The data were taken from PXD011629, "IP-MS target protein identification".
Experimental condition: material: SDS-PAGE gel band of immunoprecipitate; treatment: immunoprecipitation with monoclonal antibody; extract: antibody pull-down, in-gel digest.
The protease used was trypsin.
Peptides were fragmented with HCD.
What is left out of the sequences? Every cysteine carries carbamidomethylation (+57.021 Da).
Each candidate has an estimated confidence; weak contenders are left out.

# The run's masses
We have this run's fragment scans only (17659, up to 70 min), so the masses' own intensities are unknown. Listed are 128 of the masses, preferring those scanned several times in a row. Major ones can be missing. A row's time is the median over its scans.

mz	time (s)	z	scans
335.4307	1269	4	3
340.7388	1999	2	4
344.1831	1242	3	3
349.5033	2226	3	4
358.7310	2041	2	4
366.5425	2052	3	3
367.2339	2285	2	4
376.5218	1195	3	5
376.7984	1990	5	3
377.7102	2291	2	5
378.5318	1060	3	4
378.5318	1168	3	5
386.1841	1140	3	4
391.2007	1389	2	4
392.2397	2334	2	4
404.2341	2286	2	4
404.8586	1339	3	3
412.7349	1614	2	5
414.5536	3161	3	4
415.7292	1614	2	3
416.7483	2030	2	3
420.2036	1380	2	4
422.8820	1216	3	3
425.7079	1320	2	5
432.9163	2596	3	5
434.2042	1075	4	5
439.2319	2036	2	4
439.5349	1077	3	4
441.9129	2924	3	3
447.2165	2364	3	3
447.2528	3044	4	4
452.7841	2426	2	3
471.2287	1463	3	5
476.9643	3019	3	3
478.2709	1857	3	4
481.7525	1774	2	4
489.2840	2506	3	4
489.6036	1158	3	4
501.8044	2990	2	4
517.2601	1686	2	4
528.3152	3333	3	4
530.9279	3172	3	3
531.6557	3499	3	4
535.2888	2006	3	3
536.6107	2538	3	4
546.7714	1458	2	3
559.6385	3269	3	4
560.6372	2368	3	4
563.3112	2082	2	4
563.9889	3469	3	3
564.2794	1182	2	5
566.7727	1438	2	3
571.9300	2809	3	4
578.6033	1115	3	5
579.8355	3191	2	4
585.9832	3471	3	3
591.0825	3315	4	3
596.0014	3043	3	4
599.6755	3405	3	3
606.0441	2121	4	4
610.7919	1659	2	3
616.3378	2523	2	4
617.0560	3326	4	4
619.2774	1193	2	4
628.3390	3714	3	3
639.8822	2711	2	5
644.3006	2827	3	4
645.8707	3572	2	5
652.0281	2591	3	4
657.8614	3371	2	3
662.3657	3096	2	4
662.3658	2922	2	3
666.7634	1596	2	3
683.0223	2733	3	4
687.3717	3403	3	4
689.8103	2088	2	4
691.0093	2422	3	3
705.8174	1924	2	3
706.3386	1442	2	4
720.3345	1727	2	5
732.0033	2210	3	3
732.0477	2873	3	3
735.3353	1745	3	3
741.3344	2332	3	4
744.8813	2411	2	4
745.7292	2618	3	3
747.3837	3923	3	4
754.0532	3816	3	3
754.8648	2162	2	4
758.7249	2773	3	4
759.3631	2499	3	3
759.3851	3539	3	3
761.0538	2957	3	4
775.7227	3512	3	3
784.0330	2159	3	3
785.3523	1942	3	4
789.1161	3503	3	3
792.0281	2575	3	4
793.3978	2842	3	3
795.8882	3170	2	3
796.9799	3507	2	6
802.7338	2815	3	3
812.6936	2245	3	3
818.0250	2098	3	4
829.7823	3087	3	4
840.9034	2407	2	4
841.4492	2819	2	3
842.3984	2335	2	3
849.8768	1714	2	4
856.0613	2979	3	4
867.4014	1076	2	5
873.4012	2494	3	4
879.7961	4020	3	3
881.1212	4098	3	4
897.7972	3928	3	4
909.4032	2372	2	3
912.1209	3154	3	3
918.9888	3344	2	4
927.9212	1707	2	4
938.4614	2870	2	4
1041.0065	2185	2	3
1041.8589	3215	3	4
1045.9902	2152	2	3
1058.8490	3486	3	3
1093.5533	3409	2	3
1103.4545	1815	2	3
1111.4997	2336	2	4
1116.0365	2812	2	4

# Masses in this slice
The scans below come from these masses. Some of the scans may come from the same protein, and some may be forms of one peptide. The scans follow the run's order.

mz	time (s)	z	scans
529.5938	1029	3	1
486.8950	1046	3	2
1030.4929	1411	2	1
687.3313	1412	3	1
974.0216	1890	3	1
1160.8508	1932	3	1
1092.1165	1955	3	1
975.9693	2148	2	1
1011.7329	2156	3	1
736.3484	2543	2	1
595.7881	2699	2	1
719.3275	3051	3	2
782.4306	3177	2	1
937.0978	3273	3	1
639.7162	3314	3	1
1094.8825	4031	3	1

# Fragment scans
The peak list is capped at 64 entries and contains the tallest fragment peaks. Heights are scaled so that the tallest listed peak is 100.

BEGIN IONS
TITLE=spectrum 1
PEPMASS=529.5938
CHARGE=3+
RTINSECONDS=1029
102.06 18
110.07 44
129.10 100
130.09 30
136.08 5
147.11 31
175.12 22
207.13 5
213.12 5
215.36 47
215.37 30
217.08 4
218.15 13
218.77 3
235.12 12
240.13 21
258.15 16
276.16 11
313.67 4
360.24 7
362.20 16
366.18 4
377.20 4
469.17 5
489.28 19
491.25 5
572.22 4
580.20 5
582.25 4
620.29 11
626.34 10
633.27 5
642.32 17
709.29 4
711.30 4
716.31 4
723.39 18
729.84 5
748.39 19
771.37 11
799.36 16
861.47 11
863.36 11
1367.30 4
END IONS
Marked peaks: 147.11 = y1 +K, 276.16 = y2 +E, 377.20 = y3 +T, 491.25 = y4 +N, 620.29 = y5 +E, 748.39 = y6 +K, 861.47 = y7 +L, 729.84 = y12^2, 258.15 = b2 +KE, 129.10 = y1-H2O, 130.09 = y1-NH3, 366.18 = y6-NH3^2, 240.13 = b2-H2O, 572.22 = b5-NH3, 709.29 = b6-NH3, 469.17 = internal SEDH, 102.06 = imm. E, 110.07 = imm. H
Matches:
- KESEDHLKENTEK [99%]

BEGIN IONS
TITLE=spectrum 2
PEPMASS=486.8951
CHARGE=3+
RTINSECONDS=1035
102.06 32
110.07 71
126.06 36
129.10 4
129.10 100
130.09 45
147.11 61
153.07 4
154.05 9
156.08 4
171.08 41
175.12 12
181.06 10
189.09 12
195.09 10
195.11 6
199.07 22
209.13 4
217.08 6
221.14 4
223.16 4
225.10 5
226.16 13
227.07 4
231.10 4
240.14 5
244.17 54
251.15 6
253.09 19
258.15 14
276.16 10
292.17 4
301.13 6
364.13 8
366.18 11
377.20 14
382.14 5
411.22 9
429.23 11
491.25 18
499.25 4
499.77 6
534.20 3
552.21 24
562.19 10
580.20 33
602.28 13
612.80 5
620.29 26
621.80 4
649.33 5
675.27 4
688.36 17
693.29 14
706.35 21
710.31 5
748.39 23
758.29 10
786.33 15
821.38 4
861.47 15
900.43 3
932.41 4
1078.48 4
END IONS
Compared with scan 1, the neutral mass is about 128.10 Da lighter. Shared peaks include that scan's y1, y2, y3, y4, y5, y6 and y7.
Marked peaks: 147.11 = y1 +K, 276.16 = y2 +E, 377.20 = y3 +T, 491.25 = y4 +N, 620.29 = y5 +E, 748.39 = y6 +K, 861.47 = y7 +L, 499.77 = y8^2 +H, 621.80 = y10^2 +ED, 217.08 = b2 +ES, 129.10 = y1-H2O, 130.09 = y1-NH3, 258.15 = y2-H2O, 602.28 = y5-H2O, 366.18 = y6-NH3^2, 612.80 = y10-H2O^2, 199.07 = b2-H2O, 580.20 = b5-H2O, 693.29 = b6-H2O, 821.38 = b7-H2O, 102.06 = a1, 189.09 = a2, 223.16 = internal HL-CO, 225.10 = internal DH-CO, 231.10 = internal TE, 251.15 = internal HL, 253.09 = internal DH, 364.13 = internal EDH-H2O, 382.14 = internal EDH, 110.07 = imm. H
Matches:
- ESEDHLKENTEK [99%]

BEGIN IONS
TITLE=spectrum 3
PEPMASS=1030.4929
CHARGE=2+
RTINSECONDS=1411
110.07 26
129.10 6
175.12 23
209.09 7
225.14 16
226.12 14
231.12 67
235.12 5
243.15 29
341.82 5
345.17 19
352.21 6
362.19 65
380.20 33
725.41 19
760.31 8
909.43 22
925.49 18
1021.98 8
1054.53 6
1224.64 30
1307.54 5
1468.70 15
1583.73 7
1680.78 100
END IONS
Marked peaks: 175.12 = y1 +R, 725.41 = y6, 925.49 = y8 +AE, 1054.53 = y9 +E, 1224.64 = y11 +AV, 1468.70 = y13 +ED, 1583.73 = y14 +D, 1680.78 = y15 +P, 909.43 = y16^2 +H, 243.15 = b2 +NK, 380.20 = b3 +H, 225.14 = b2-H2O, 226.12 = b2-NH3, 362.19 = b3-H2O, 352.21 = a3, 1021.98 = precursor-NH3^2, 235.12 = internal HP, 110.07 = imm. H
Matches:
- NKHPDEDAVEAEGHEVKR [99%]

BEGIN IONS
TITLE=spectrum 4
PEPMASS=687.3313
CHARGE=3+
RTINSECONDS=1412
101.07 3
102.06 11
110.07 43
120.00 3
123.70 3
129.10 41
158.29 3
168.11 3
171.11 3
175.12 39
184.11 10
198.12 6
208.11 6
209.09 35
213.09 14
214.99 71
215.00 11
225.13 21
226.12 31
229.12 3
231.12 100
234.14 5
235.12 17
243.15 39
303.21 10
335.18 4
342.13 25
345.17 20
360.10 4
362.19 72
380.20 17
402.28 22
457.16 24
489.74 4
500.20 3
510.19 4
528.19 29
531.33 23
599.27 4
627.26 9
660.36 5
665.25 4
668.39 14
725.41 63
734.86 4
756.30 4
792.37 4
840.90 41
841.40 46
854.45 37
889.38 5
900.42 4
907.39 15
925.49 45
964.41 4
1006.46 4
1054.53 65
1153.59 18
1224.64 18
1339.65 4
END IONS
The same neutral mass as scan 3, at another charge and at about the same time. The peaks in common include scan 3's b2, b3, y1, y6, y8, y9 and y11.
Marked peaks: 175.12 = y1 +R, 303.21 = y2 +K, 402.28 = y3 +V, 531.33 = y4 +E, 668.39 = y5 +H, 725.41 = y6 +G, 854.45 = y7 +E, 925.49 = y8 +A, 1054.53 = y9 +E, 1224.64 = y11 +AV, 1339.65 = y12 +D, 734.86 = y13^2 +E, 792.37 = y14^2 +D, 840.90 = y15^2 +P, 243.15 = b2 +NK, 380.20 = b3 +H, 907.39 = b8, 1006.46 = b9 +V, 900.42 = y16-H2O^2, 225.13 = b2-H2O, 226.12 = b2-NH3, 362.19 = b3-H2O, 889.38 = b8-H2O, 171.11 = internal AV, 213.09 = internal PD, 229.12 = internal VE, 235.12 = internal HP, 342.13 = internal PDE, 360.10 = internal DED, 457.16 = internal PDED, 528.19 = internal PDEDA, 627.26 = internal PDEDAV, 102.06 = imm. E, 110.07 = imm. H, 841.40 = y15^2 M+1
Matches:
- NKHPDEDAVEAEGHEVKR [99%]

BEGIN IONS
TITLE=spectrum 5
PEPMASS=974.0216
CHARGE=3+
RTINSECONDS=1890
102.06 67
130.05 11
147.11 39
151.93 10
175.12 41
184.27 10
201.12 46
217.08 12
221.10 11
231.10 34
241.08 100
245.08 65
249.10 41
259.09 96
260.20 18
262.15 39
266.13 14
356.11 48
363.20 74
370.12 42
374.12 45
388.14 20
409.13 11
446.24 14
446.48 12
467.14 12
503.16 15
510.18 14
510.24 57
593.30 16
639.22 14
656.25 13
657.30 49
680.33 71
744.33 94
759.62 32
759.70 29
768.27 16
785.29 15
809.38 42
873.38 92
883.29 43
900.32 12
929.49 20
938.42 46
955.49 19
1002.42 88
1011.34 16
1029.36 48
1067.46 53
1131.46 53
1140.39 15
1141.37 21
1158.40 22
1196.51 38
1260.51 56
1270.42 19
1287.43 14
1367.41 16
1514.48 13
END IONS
Marked peaks: 175.12 = y1 +R, 262.15 = y2 +S, 363.20 = y3 +T, 510.24 = y4 +M(+15.99), 657.30 = y5 +F, 744.33 = y6 +S, 873.38 = y7 +E, 1002.42 = y8 +E, 1131.46 = y9 +E, 1260.51 = y10 +E, 266.13 = b2 +QH, 656.25 = b5 +CTE, 785.29 = b6 +E, 900.32 = b7 +D, 1029.36 = b8 +E, 1158.40 = b9 +E, 1287.43 = b10 +E, 446.24 = y4-CH4SO, 593.30 = y5-CH4SO, 680.33 = y6-CH4SO, 809.38 = y7-CH4SO, 938.42 = y8-CH4SO, 1067.46 = y9-CH4SO, 1196.51 = y10-CH4SO, 249.10 = b2-NH3, 409.13 = b3-NH3, 510.18 = b4-NH3, 639.22 = b5-NH3, 768.27 = b6-NH3, 883.29 = b7-NH3, 1011.34 = b8-H2O, 1140.39 = b9-H2O, 1141.37 = b9-NH3, 1270.42 = b10-NH3, 1514.48 = b12-NH3, 217.08 = internal ES, 231.10 = internal TE, 241.08 = internal EE-H2O, 245.08 = internal ED, 259.09 = internal EE, 356.11 = internal EED-H2O, 370.12 = internal EEE-H2O, 374.12 = internal EED, 388.14 = internal EEE, 503.16 = internal EEDE, 102.06 = imm. E
Matches:
- QHCTEEDEEEDEEEEEESFM(+15.99)TSR [99%]

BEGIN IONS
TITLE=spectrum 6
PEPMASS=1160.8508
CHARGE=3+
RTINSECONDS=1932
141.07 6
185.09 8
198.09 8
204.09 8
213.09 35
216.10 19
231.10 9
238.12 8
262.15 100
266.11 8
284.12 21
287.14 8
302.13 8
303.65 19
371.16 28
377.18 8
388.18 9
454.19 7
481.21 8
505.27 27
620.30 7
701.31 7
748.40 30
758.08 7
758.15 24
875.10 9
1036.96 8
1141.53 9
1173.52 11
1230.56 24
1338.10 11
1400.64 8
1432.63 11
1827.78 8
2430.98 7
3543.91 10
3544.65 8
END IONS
Marked peaks: 262.15 = y2 +SR, 377.18 = y3 +D, 505.27 = y4 +K, 620.30 = y5 +D, 748.40 = y6 +K, 1036.96 = y19^2, 1173.52 = y22^2 +SSV, 1338.10 = y25^2 +SEI, 231.10 = b2 +ET, 302.13 = b3 +A, 213.09 = b2-H2O, 284.12 = b3-H2O, 371.16 = b4-H2O, 701.31 = b7-H2O, 198.09 = internal SQ-H2O, 216.10 = internal SQ, 287.14 = internal ASQ, 388.18 = internal TASQ
Matches:
- ETASQTTSSEISSVM(+15.99)VGETEASSSSQDKDKDSR [90%]

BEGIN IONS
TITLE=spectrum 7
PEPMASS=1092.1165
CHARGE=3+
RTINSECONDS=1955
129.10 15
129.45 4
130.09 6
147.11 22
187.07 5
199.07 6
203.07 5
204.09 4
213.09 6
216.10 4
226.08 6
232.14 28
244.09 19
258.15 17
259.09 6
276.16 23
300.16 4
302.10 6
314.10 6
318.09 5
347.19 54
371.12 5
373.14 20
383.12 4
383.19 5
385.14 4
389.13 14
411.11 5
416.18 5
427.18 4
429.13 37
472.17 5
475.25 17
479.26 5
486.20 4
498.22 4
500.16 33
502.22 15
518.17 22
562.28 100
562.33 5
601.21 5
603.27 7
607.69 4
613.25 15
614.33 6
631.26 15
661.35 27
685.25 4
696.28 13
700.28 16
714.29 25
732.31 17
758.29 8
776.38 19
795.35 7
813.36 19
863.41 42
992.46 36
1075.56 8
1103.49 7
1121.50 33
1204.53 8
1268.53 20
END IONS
Marked peaks: 147.11 = y1 +K, 276.16 = y2 +E, 347.19 = y3 +A, 475.25 = y4 +Q, 562.28 = y5 +S, 661.35 = y6 +V, 776.38 = y7 +D, 863.41 = y8 +S, 992.46 = y9 +E, 1121.50 = y10 +E, 1268.53 = y11 +M(+15.99), 518.17 = b5, 631.26 = b6 +L, 732.31 = b7 +T, 129.10 = y1-H2O, 130.09 = y1-NH3, 258.15 = y2-H2O, 1103.49 = y10-H2O, 199.07 = b2-H2O, 314.10 = b3-H2O, 429.13 = b4-H2O, 500.16 = b5-H2O, 613.25 = b6-H2O, 714.29 = b7-H2O, 813.36 = b8-H2O, 603.27 = a6, 187.07 = internal DA, 203.07 = internal SD, 216.10 = internal SQ, 226.08 = internal NE-H2O, 244.09 = internal NE, 259.09 = internal EE, 300.16 = internal DAL, 302.10 = internal DDA, 318.09 = internal SDD, 373.14 = internal NEE, 389.13 = internal SDDA, 416.18 = internal SQAE, 486.20 = internal ENNQ
Matches:
- ESDDALTVNEETSEENNQM(+15.99)EESDVSQAEK selected as M+1 [95%]

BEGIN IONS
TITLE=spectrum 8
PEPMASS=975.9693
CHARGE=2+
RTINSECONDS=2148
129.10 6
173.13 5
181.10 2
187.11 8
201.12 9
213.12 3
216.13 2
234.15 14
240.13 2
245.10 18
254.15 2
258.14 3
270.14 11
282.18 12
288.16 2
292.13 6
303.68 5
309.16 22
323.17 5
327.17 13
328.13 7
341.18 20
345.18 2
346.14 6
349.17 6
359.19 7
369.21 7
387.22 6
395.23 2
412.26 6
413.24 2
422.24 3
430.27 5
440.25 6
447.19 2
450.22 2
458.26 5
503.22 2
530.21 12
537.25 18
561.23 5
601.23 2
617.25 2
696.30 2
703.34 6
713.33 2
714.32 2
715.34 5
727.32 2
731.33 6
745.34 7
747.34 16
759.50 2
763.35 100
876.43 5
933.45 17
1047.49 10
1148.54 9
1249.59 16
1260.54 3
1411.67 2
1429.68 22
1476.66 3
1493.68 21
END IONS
Marked peaks: 234.15 = y2 +SK, 349.17 = y3 +D, 450.22 = y4 +T, 537.25 = y5 +S, 763.35 = y7 +PE, 876.43 = y8 +L, 933.45 = y9 +G, 1047.49 = y10 +N, 1148.54 = y11 +T, 1249.59 = y12 +T, 1493.68 = y14 +PM(+15.99), 747.34 = y14^2, 187.11 = b2 +VS, 387.22 = b4 +LS, 458.26 = b5 +A, 129.10 = y1-H2O, 216.13 = y2-H2O, 745.34 = y7-H2O, 1429.68 = y14-CH4SO, 1476.66 = y14-NH3, 715.34 = y14-CH4SO^2, 282.18 = b3-H2O, 369.21 = b4-H2O, 440.25 = b5-H2O, 430.27 = a5, 173.13 = internal SL-CO, 201.12 = internal SL, 245.10 = internal PM(+15.99), 270.14 = internal SLS-H2O, 288.16 = internal SLS, 328.13 = internal PM(+15.99)T-H2O, 346.14 = internal PM(+15.99)T, 359.19 = internal SLSA, 447.19 = internal PM(+15.99)TT, 530.21 = internal PESTD, 561.23 = internal PM(+15.99)TTN
Matches:
- VSLSAPM(+15.99)TTNGLPESTDSK [99%]

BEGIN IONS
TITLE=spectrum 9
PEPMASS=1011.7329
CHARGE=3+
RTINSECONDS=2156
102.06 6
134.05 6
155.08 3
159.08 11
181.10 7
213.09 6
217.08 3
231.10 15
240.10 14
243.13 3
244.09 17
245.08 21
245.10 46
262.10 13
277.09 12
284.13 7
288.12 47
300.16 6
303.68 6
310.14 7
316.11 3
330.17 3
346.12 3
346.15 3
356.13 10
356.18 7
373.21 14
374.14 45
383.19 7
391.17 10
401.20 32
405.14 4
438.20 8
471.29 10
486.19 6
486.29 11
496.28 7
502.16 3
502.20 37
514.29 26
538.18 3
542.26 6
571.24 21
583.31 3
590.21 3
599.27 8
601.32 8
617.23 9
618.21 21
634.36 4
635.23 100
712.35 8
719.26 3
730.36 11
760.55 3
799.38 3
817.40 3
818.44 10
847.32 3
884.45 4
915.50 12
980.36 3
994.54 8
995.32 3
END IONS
Marked peaks: 134.05 = y1 +D, 262.10 = y2 +Q, 538.18 = y4 +M(+15.99)E, 635.23 = y5 +P, 980.36 = y8 +TDE, 159.08 = b2 +TG, 288.12 = b3 +E, 401.20 = b4 +I, 514.29 = b5 +L, 601.32 = b6 +S, 730.36 = b7 +E, 817.40 = b8 +S, 244.09 = y2-H2O, 245.08 = y2-NH3, 571.24 = y5-CH4SO, 617.23 = y5-H2O, 618.21 = y5-NH3, 383.19 = b4-H2O, 496.28 = b5-H2O, 583.31 = b6-H2O, 712.35 = b7-H2O, 799.38 = b8-H2O, 373.21 = a4, 486.29 = a5, 213.09 = internal TE-H2O, 217.08 = internal SE, 231.10 = internal TE, 243.13 = internal EI, 245.10 = internal PM(+15.99), 277.09 = internal M(+15.99)E, 300.16 = internal GEI, 316.11 = internal DEA, 330.17 = internal LSE, 346.12 = internal TDE, 356.13 = internal EPM(+15.99)-H2O, 374.14 = internal EPM(+15.99), 405.14 = internal M(+15.99)EQ, 502.20 = internal PM(+15.99)EQ, 102.06 = imm. E
Matches:
- TGEILSESSM(+15.99)ENDDEATEVTDEPM(+15.99)EQD [90%]

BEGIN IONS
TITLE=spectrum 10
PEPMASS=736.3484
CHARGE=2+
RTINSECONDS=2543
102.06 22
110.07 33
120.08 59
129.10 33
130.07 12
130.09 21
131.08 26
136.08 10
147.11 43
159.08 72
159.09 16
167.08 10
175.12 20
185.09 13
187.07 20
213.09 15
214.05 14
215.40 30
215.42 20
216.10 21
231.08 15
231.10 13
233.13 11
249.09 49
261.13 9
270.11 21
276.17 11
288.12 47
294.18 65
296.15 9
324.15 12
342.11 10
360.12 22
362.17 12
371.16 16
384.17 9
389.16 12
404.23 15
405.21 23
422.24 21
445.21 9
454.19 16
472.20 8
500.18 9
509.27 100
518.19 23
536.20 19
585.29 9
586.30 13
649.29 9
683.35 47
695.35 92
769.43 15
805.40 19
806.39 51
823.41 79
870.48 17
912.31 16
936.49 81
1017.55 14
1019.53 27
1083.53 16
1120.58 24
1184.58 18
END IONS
Marked peaks: 147.11 = y1 +K, 294.18 = y2 +F, 422.24 = y3 +Q, 509.27 = y4 +S, 695.35 = y5 +W, 823.41 = y6 +Q, 936.49 = y7 +I, 1083.53 = y8 +M(+15.99), 1184.58 = y9 +T, 159.08 = b2 +TG, 288.12 = b3 +E, 389.16 = b4 +T, 536.20 = b5 +M(+15.99), 649.29 = b6 +I, 129.10 = y1-H2O, 130.09 = y1-NH3, 276.17 = y2-H2O, 404.23 = y3-H2O, 405.21 = y3-NH3, 805.40 = y6-H2O, 806.39 = y6-NH3, 1019.53 = y8-CH4SO, 1120.58 = y9-CH4SO, 270.11 = b3-H2O, 371.16 = b4-H2O, 472.20 = b5-CH4SO, 518.19 = b5-H2O, 585.29 = b6-CH4SO, 131.08 = a2, 187.07 = internal GE, 213.09 = internal ET-H2O, 216.10 = internal SQ, 231.08 = internal TM(+15.99)-H2O, 231.10 = internal ET, 233.13 = internal M(+15.99)I-CO, 249.09 = internal TM(+15.99), 261.13 = internal M(+15.99)I, 362.17 = internal TM(+15.99)I, 102.06 = imm. E, 120.08 = imm. F, 159.09 = imm. W
Matches:
- TGETM(+15.99)IQWSQFK [99%]

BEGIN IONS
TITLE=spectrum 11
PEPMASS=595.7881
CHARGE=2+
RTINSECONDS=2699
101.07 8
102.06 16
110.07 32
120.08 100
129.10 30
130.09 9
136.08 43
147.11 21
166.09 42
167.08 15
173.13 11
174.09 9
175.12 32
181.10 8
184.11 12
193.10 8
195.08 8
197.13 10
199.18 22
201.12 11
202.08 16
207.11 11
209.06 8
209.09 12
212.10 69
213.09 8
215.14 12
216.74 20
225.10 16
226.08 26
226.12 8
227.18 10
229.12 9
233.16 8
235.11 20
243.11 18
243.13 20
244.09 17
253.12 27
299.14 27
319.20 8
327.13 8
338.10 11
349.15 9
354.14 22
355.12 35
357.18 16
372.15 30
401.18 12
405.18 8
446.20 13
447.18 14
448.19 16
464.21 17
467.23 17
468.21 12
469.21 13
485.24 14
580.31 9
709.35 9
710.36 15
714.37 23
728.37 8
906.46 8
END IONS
Marked peaks: 166.09 = y1 +F, 253.12 = y2 +S, 464.21 = y4 +PN, 243.11 = b2 +QN, 372.15 = b3 +E, 485.24 = b4 +L, 235.11 = y2-H2O, 349.15 = y3-H2O, 446.20 = y4-H2O, 225.10 = b2-H2O, 226.08 = b2-NH3, 354.14 = b3-H2O, 355.12 = b3-NH3, 467.23 = b4-H2O, 468.21 = b4-NH3, 580.31 = b5-H2O, 709.35 = b6-H2O, 101.07 = a1, 299.14 = internal PNS, 357.18 = internal NEL, 102.06 = imm. E, 120.08 = imm. F
Matches:
- QNELLEPNSF [99%]

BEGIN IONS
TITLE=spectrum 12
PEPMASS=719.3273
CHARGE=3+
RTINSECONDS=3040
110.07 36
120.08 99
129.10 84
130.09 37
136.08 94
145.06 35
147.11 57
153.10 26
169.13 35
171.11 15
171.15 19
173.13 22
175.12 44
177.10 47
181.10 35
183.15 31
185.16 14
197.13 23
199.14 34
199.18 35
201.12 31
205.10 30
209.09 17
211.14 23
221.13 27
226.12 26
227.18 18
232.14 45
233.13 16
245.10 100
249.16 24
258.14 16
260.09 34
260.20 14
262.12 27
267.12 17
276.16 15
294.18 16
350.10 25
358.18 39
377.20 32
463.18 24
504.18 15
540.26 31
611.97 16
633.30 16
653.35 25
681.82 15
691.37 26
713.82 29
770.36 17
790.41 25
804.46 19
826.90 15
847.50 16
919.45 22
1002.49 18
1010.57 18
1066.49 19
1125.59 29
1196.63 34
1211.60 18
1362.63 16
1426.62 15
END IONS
Marked peaks: 147.11 = y1 +K, 276.16 = y2 +E, 377.20 = y3 +T, 540.26 = y4 +Y, 653.35 = y5 +L, 790.41 = y6 +H, 919.45 = y7 +E, 1066.49 = y8 +M(+15.99), 1426.62 = y11 +SCL, 713.82 = y11^2, 770.36 = y12^2 +L, 826.90 = y13^2 +I, 145.06 = b2 +SG, 260.09 = b3 +D, 504.18 = b5 +PM(+15.99), 129.10 = y1-H2O, 130.09 = y1-NH3, 258.14 = y2-H2O, 1002.49 = y8-CH4SO, 1362.63 = y11-CH4SO, 681.82 = y11-CH4SO^2, 358.18 = internal PM(+15.99)I, 110.07 = imm. H, 136.08 = imm. Y
Matches:
- SGDPM(+15.99)ILSCLM(+15.99)EHLYTEK [99%]

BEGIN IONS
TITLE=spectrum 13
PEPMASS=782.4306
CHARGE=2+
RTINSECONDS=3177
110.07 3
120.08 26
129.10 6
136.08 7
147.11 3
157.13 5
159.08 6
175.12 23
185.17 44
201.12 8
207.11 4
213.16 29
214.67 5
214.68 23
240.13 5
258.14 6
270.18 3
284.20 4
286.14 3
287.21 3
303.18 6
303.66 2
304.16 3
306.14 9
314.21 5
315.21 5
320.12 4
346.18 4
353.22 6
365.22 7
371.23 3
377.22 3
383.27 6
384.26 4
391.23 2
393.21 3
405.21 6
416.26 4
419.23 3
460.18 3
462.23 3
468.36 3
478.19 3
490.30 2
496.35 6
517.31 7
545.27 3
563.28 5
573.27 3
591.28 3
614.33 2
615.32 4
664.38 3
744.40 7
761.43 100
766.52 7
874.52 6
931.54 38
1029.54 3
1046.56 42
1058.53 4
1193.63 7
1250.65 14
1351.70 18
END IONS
Marked peaks: 175.12 = y1 +R, 303.18 = y2 +Q, 416.26 = y3 +I, 517.31 = y4 +T, 664.38 = y5 +F, 761.43 = y6 +P, 874.52 = y7 +I, 931.54 = y8 +G, 1046.56 = y9 +N(+0.98), 1193.63 = y10 +F, 1250.65 = y11 +G, 1351.70 = y12 +T, 213.16 = b2 +IV, 314.21 = b3 +T, 371.23 = b4 +G, 744.40 = y6-NH3, 353.22 = b4-H2O, 1029.54 = b10-H2O, 185.17 = a2, 159.08 = internal TG, 201.12 = internal VT, 240.13 = internal VTG-H2O, 258.14 = internal VTG, 286.14 = internal N(+0.98)GI, 306.14 = internal TGF, 320.12 = internal GFN(+0.98), 346.18 = internal PFT, 405.21 = internal VTGF, 120.08 = imm. F
Matches:
- IVTGFN(+0.98)GIPFTIQR [99%]

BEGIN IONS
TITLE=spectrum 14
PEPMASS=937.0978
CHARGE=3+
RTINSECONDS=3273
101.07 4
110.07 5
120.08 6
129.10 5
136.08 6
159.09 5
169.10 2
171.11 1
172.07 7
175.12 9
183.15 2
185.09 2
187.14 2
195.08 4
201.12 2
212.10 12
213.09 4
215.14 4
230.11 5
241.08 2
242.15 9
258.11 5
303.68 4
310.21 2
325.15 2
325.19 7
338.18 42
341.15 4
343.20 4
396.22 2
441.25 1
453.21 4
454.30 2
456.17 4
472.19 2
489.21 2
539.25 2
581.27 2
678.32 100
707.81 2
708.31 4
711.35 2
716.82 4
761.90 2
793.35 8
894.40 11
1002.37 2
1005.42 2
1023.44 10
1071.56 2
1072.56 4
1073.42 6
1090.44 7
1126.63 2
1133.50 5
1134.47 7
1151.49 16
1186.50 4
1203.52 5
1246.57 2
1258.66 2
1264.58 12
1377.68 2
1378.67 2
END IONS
Marked peaks: 175.12 = y1 +R, 338.18 = y2 +Y, 453.21 = y3 +D, 581.27 = y5 +GA, 678.32 = y6 +P, 793.35 = y7 +D, 894.40 = y8 +T, 1023.44 = y9 +E, 1151.49 = y10 +Q, 1264.58 = y11 +I, 172.07 = b2 +GN, 489.21 = b5 +LGM(+15.99), 1090.44 = b10, 1203.52 = b11 +L, 1005.42 = y9-H2O, 1133.50 = y10-H2O, 1134.47 = y10-NH3, 1246.57 = y11-H2O, 325.15 = b4-NH3, 472.19 = b5-NH3, 539.25 = b6-CH4SO, 1002.37 = b9-NH3, 1073.42 = b10-NH3, 1186.50 = b11-NH3, 171.11 = internal LG, 185.09 = internal DP-CO, 187.14 = internal TL-CO, 212.10 = internal QT-H2O, 213.09 = internal DP, 215.14 = internal TL, 230.11 = internal QT, 242.15 = internal LQ, 258.11 = internal QE, 325.19 = internal LQT-H2O, 341.15 = internal DPGA, 343.20 = internal LQT, 441.25 = internal QQAL, 101.07 = imm. Q, 136.08 = imm. Y
Matches:
- GNLGM(+15.99)NCQQALQTLIQETDPGADYR [99%]

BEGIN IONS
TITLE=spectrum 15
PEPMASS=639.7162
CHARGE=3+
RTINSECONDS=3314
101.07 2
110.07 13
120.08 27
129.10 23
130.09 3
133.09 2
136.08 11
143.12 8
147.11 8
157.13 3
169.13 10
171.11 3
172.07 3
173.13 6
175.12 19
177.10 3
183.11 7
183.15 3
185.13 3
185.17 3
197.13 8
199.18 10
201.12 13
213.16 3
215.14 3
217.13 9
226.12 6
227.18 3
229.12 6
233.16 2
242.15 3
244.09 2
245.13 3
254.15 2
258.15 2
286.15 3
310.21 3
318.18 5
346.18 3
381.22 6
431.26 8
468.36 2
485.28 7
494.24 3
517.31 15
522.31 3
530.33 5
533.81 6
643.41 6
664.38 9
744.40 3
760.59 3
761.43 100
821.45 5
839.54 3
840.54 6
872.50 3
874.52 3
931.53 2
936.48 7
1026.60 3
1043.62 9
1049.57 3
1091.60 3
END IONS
Relative to scan 13, this peptide measures about 353.28 Da heavier. The peaks in common include scan 13's y1, y4, y5, y6, y7 and y8.
Marked peaks: 175.12 = y1 +R, 517.31 = y4 +TIQ, 664.38 = y5 +F, 761.43 = y6 +P, 381.22 = y6^2, 874.52 = y7 +I, 931.53 = y8 +G, 227.18 = b2 +IL, 468.36 = b4 +KI, 1043.62 = b10, 522.31 = b10^2, 286.15 = y2-NH3, 744.40 = y6-NH3, 169.13 = b3-H2O^2, 1026.60 = b10-NH3, 199.18 = a2, 143.12 = internal GI-CO, 171.11 = internal GI, 172.07 = internal NG, 173.13 = internal VT-CO, 183.11 = internal VT-H2O, 185.17 = internal IV-CO, 197.13 = internal TI-H2O, 201.12 = internal VT, 213.16 = internal IV, 215.14 = internal TI, 217.13 = internal PF-CO, 242.15 = internal IQ, 245.13 = internal PF, 258.15 = internal VTG, 346.18 = internal PFT, 101.07 = imm. Q, 120.08 = imm. F
Matches:
- ILKIVTGFNGIPFTIQR [99%]

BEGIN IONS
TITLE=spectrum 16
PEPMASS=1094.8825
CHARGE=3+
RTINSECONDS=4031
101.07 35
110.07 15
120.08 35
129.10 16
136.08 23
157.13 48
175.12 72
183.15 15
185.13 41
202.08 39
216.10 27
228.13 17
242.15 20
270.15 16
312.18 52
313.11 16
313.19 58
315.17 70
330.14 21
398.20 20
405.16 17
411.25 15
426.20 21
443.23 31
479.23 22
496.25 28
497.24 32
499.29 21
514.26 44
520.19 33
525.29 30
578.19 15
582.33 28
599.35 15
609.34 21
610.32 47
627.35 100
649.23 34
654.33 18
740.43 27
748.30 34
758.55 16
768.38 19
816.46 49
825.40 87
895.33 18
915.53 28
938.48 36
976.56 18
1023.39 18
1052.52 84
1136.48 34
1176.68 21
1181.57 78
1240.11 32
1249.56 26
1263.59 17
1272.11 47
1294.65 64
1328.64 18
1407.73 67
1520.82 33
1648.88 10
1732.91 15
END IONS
Marked peaks: 175.12 = y1 +R, 312.18 = y2 +H, 411.25 = y3 +V, 525.29 = y4 +N, 654.33 = y5 +E, 768.38 = y6 +N, 825.40 = y7 +G, 938.48 = y8 +L, 1052.52 = y9 +N, 1181.57 = y10 +E, 1294.65 = y11 +L, 1407.73 = y12 +L, 1520.82 = y13 +L, 1648.88 = y14 +Q, 1272.11 = y21^2, 1328.64 = y22^2 +I, 185.13 = b2 +AL, 313.19 = b3 +Q, 514.26 = b5 +SN, 627.35 = b6 +I, 740.43 = b7 +I, 1240.11 = y21-CH4SO^2, 1263.59 = y21-NH3^2, 496.25 = b5-H2O, 497.24 = b5-NH3, 609.34 = b6-H2O, 610.32 = b6-NH3, 157.13 = a2, 599.35 = a6, 202.08 = internal SN, 216.10 = internal QS, 228.13 = internal NI, 242.15 = internal LQ, 315.17 = internal SNI, 330.14 = internal QSN, 405.16 = internal PFC, 443.23 = internal LQSN, 520.19 = internal PFCD, 649.23 = internal PFCDE, 748.30 = internal PFCDEV, 101.07 = imm. Q, 110.07 = imm. H, 120.08 = imm. F
Matches:
- ALQSNIIPFCDEVM(+15.99)QLLLENLGNENVHR [99%]

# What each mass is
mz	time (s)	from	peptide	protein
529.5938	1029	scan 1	KESEDHLKENTEK	ELF1
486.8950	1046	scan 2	ESEDHLKENTEK	ELF1
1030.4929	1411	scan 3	NKHPDEDAVEAEGHEVKR	PPP4R2
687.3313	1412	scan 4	NKHPDEDAVEAEGHEVKR	PPP4R2
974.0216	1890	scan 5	QHCTEEDEEEDEEEEEESFM(+15.99)TSR	PPP4R2
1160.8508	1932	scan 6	ETASQTTSSEISSVM(+15.99)VGETEASSSSQDKDKDSR	PPP4R2
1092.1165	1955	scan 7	ESDDALTVNEETSEENNQM(+15.99)EESDVSQAEK selected as M+1	PPP4R2
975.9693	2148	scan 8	VSLSAPM(+15.99)TTNGLPESTDSK	PPP4R2
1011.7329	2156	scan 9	TGEILSESSM(+15.99)ENDDEATEVTDEPM(+15.99)EQD	PPP4R2
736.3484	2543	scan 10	TGETM(+15.99)IQWSQFK	PPP4R2 (or a close relative)
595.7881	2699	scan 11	QNELLEPNSF	ELF1
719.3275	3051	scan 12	SGDPM(+15.99)ILSCLM(+15.99)EHLYTEK	GLG1
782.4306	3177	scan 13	IVTGFN(+0.98)GIPFTIQR	PPP4R2
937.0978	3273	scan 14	GNLGM(+15.99)NCQQALQTLIQETDPGADYR	GLG1
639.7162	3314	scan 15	ILKIVTGFNGIPFTIQR	PPP4R2
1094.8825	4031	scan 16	ALQSNIIPFCDEVM(+15.99)QLLLENLGNENVHR	KPNB1

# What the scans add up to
- Scans 1, 2 and 11: 3 peptides of ETS-related transcription factor Elf-1 (ELF1, P32519, Homo sapiens). These scans cover residues 572-584 and 610-619 of its 619 residues.
- Scans 3, 4, 5, 6, 7, 8, 9, 10, 13 and 15: 9 peptides of Serine/threonine-protein phosphatase 4 regulatory subunit 2 (PPP4R2, Q9NY27, Homo sapiens). These scans cover residues 35-46, 87-103, 182-200, 230-247, 258-290, 294-316, 328-356 and 391-417 of its 417 residues. 1 of the peptides could also come from a close relative.
- Scans 12 and 14: 2 peptides of Golgi apparatus protein 1 (GLG1, Q92896, Homo sapiens). These scans cover residues 474-498 and 520-537 of its 1179 residues.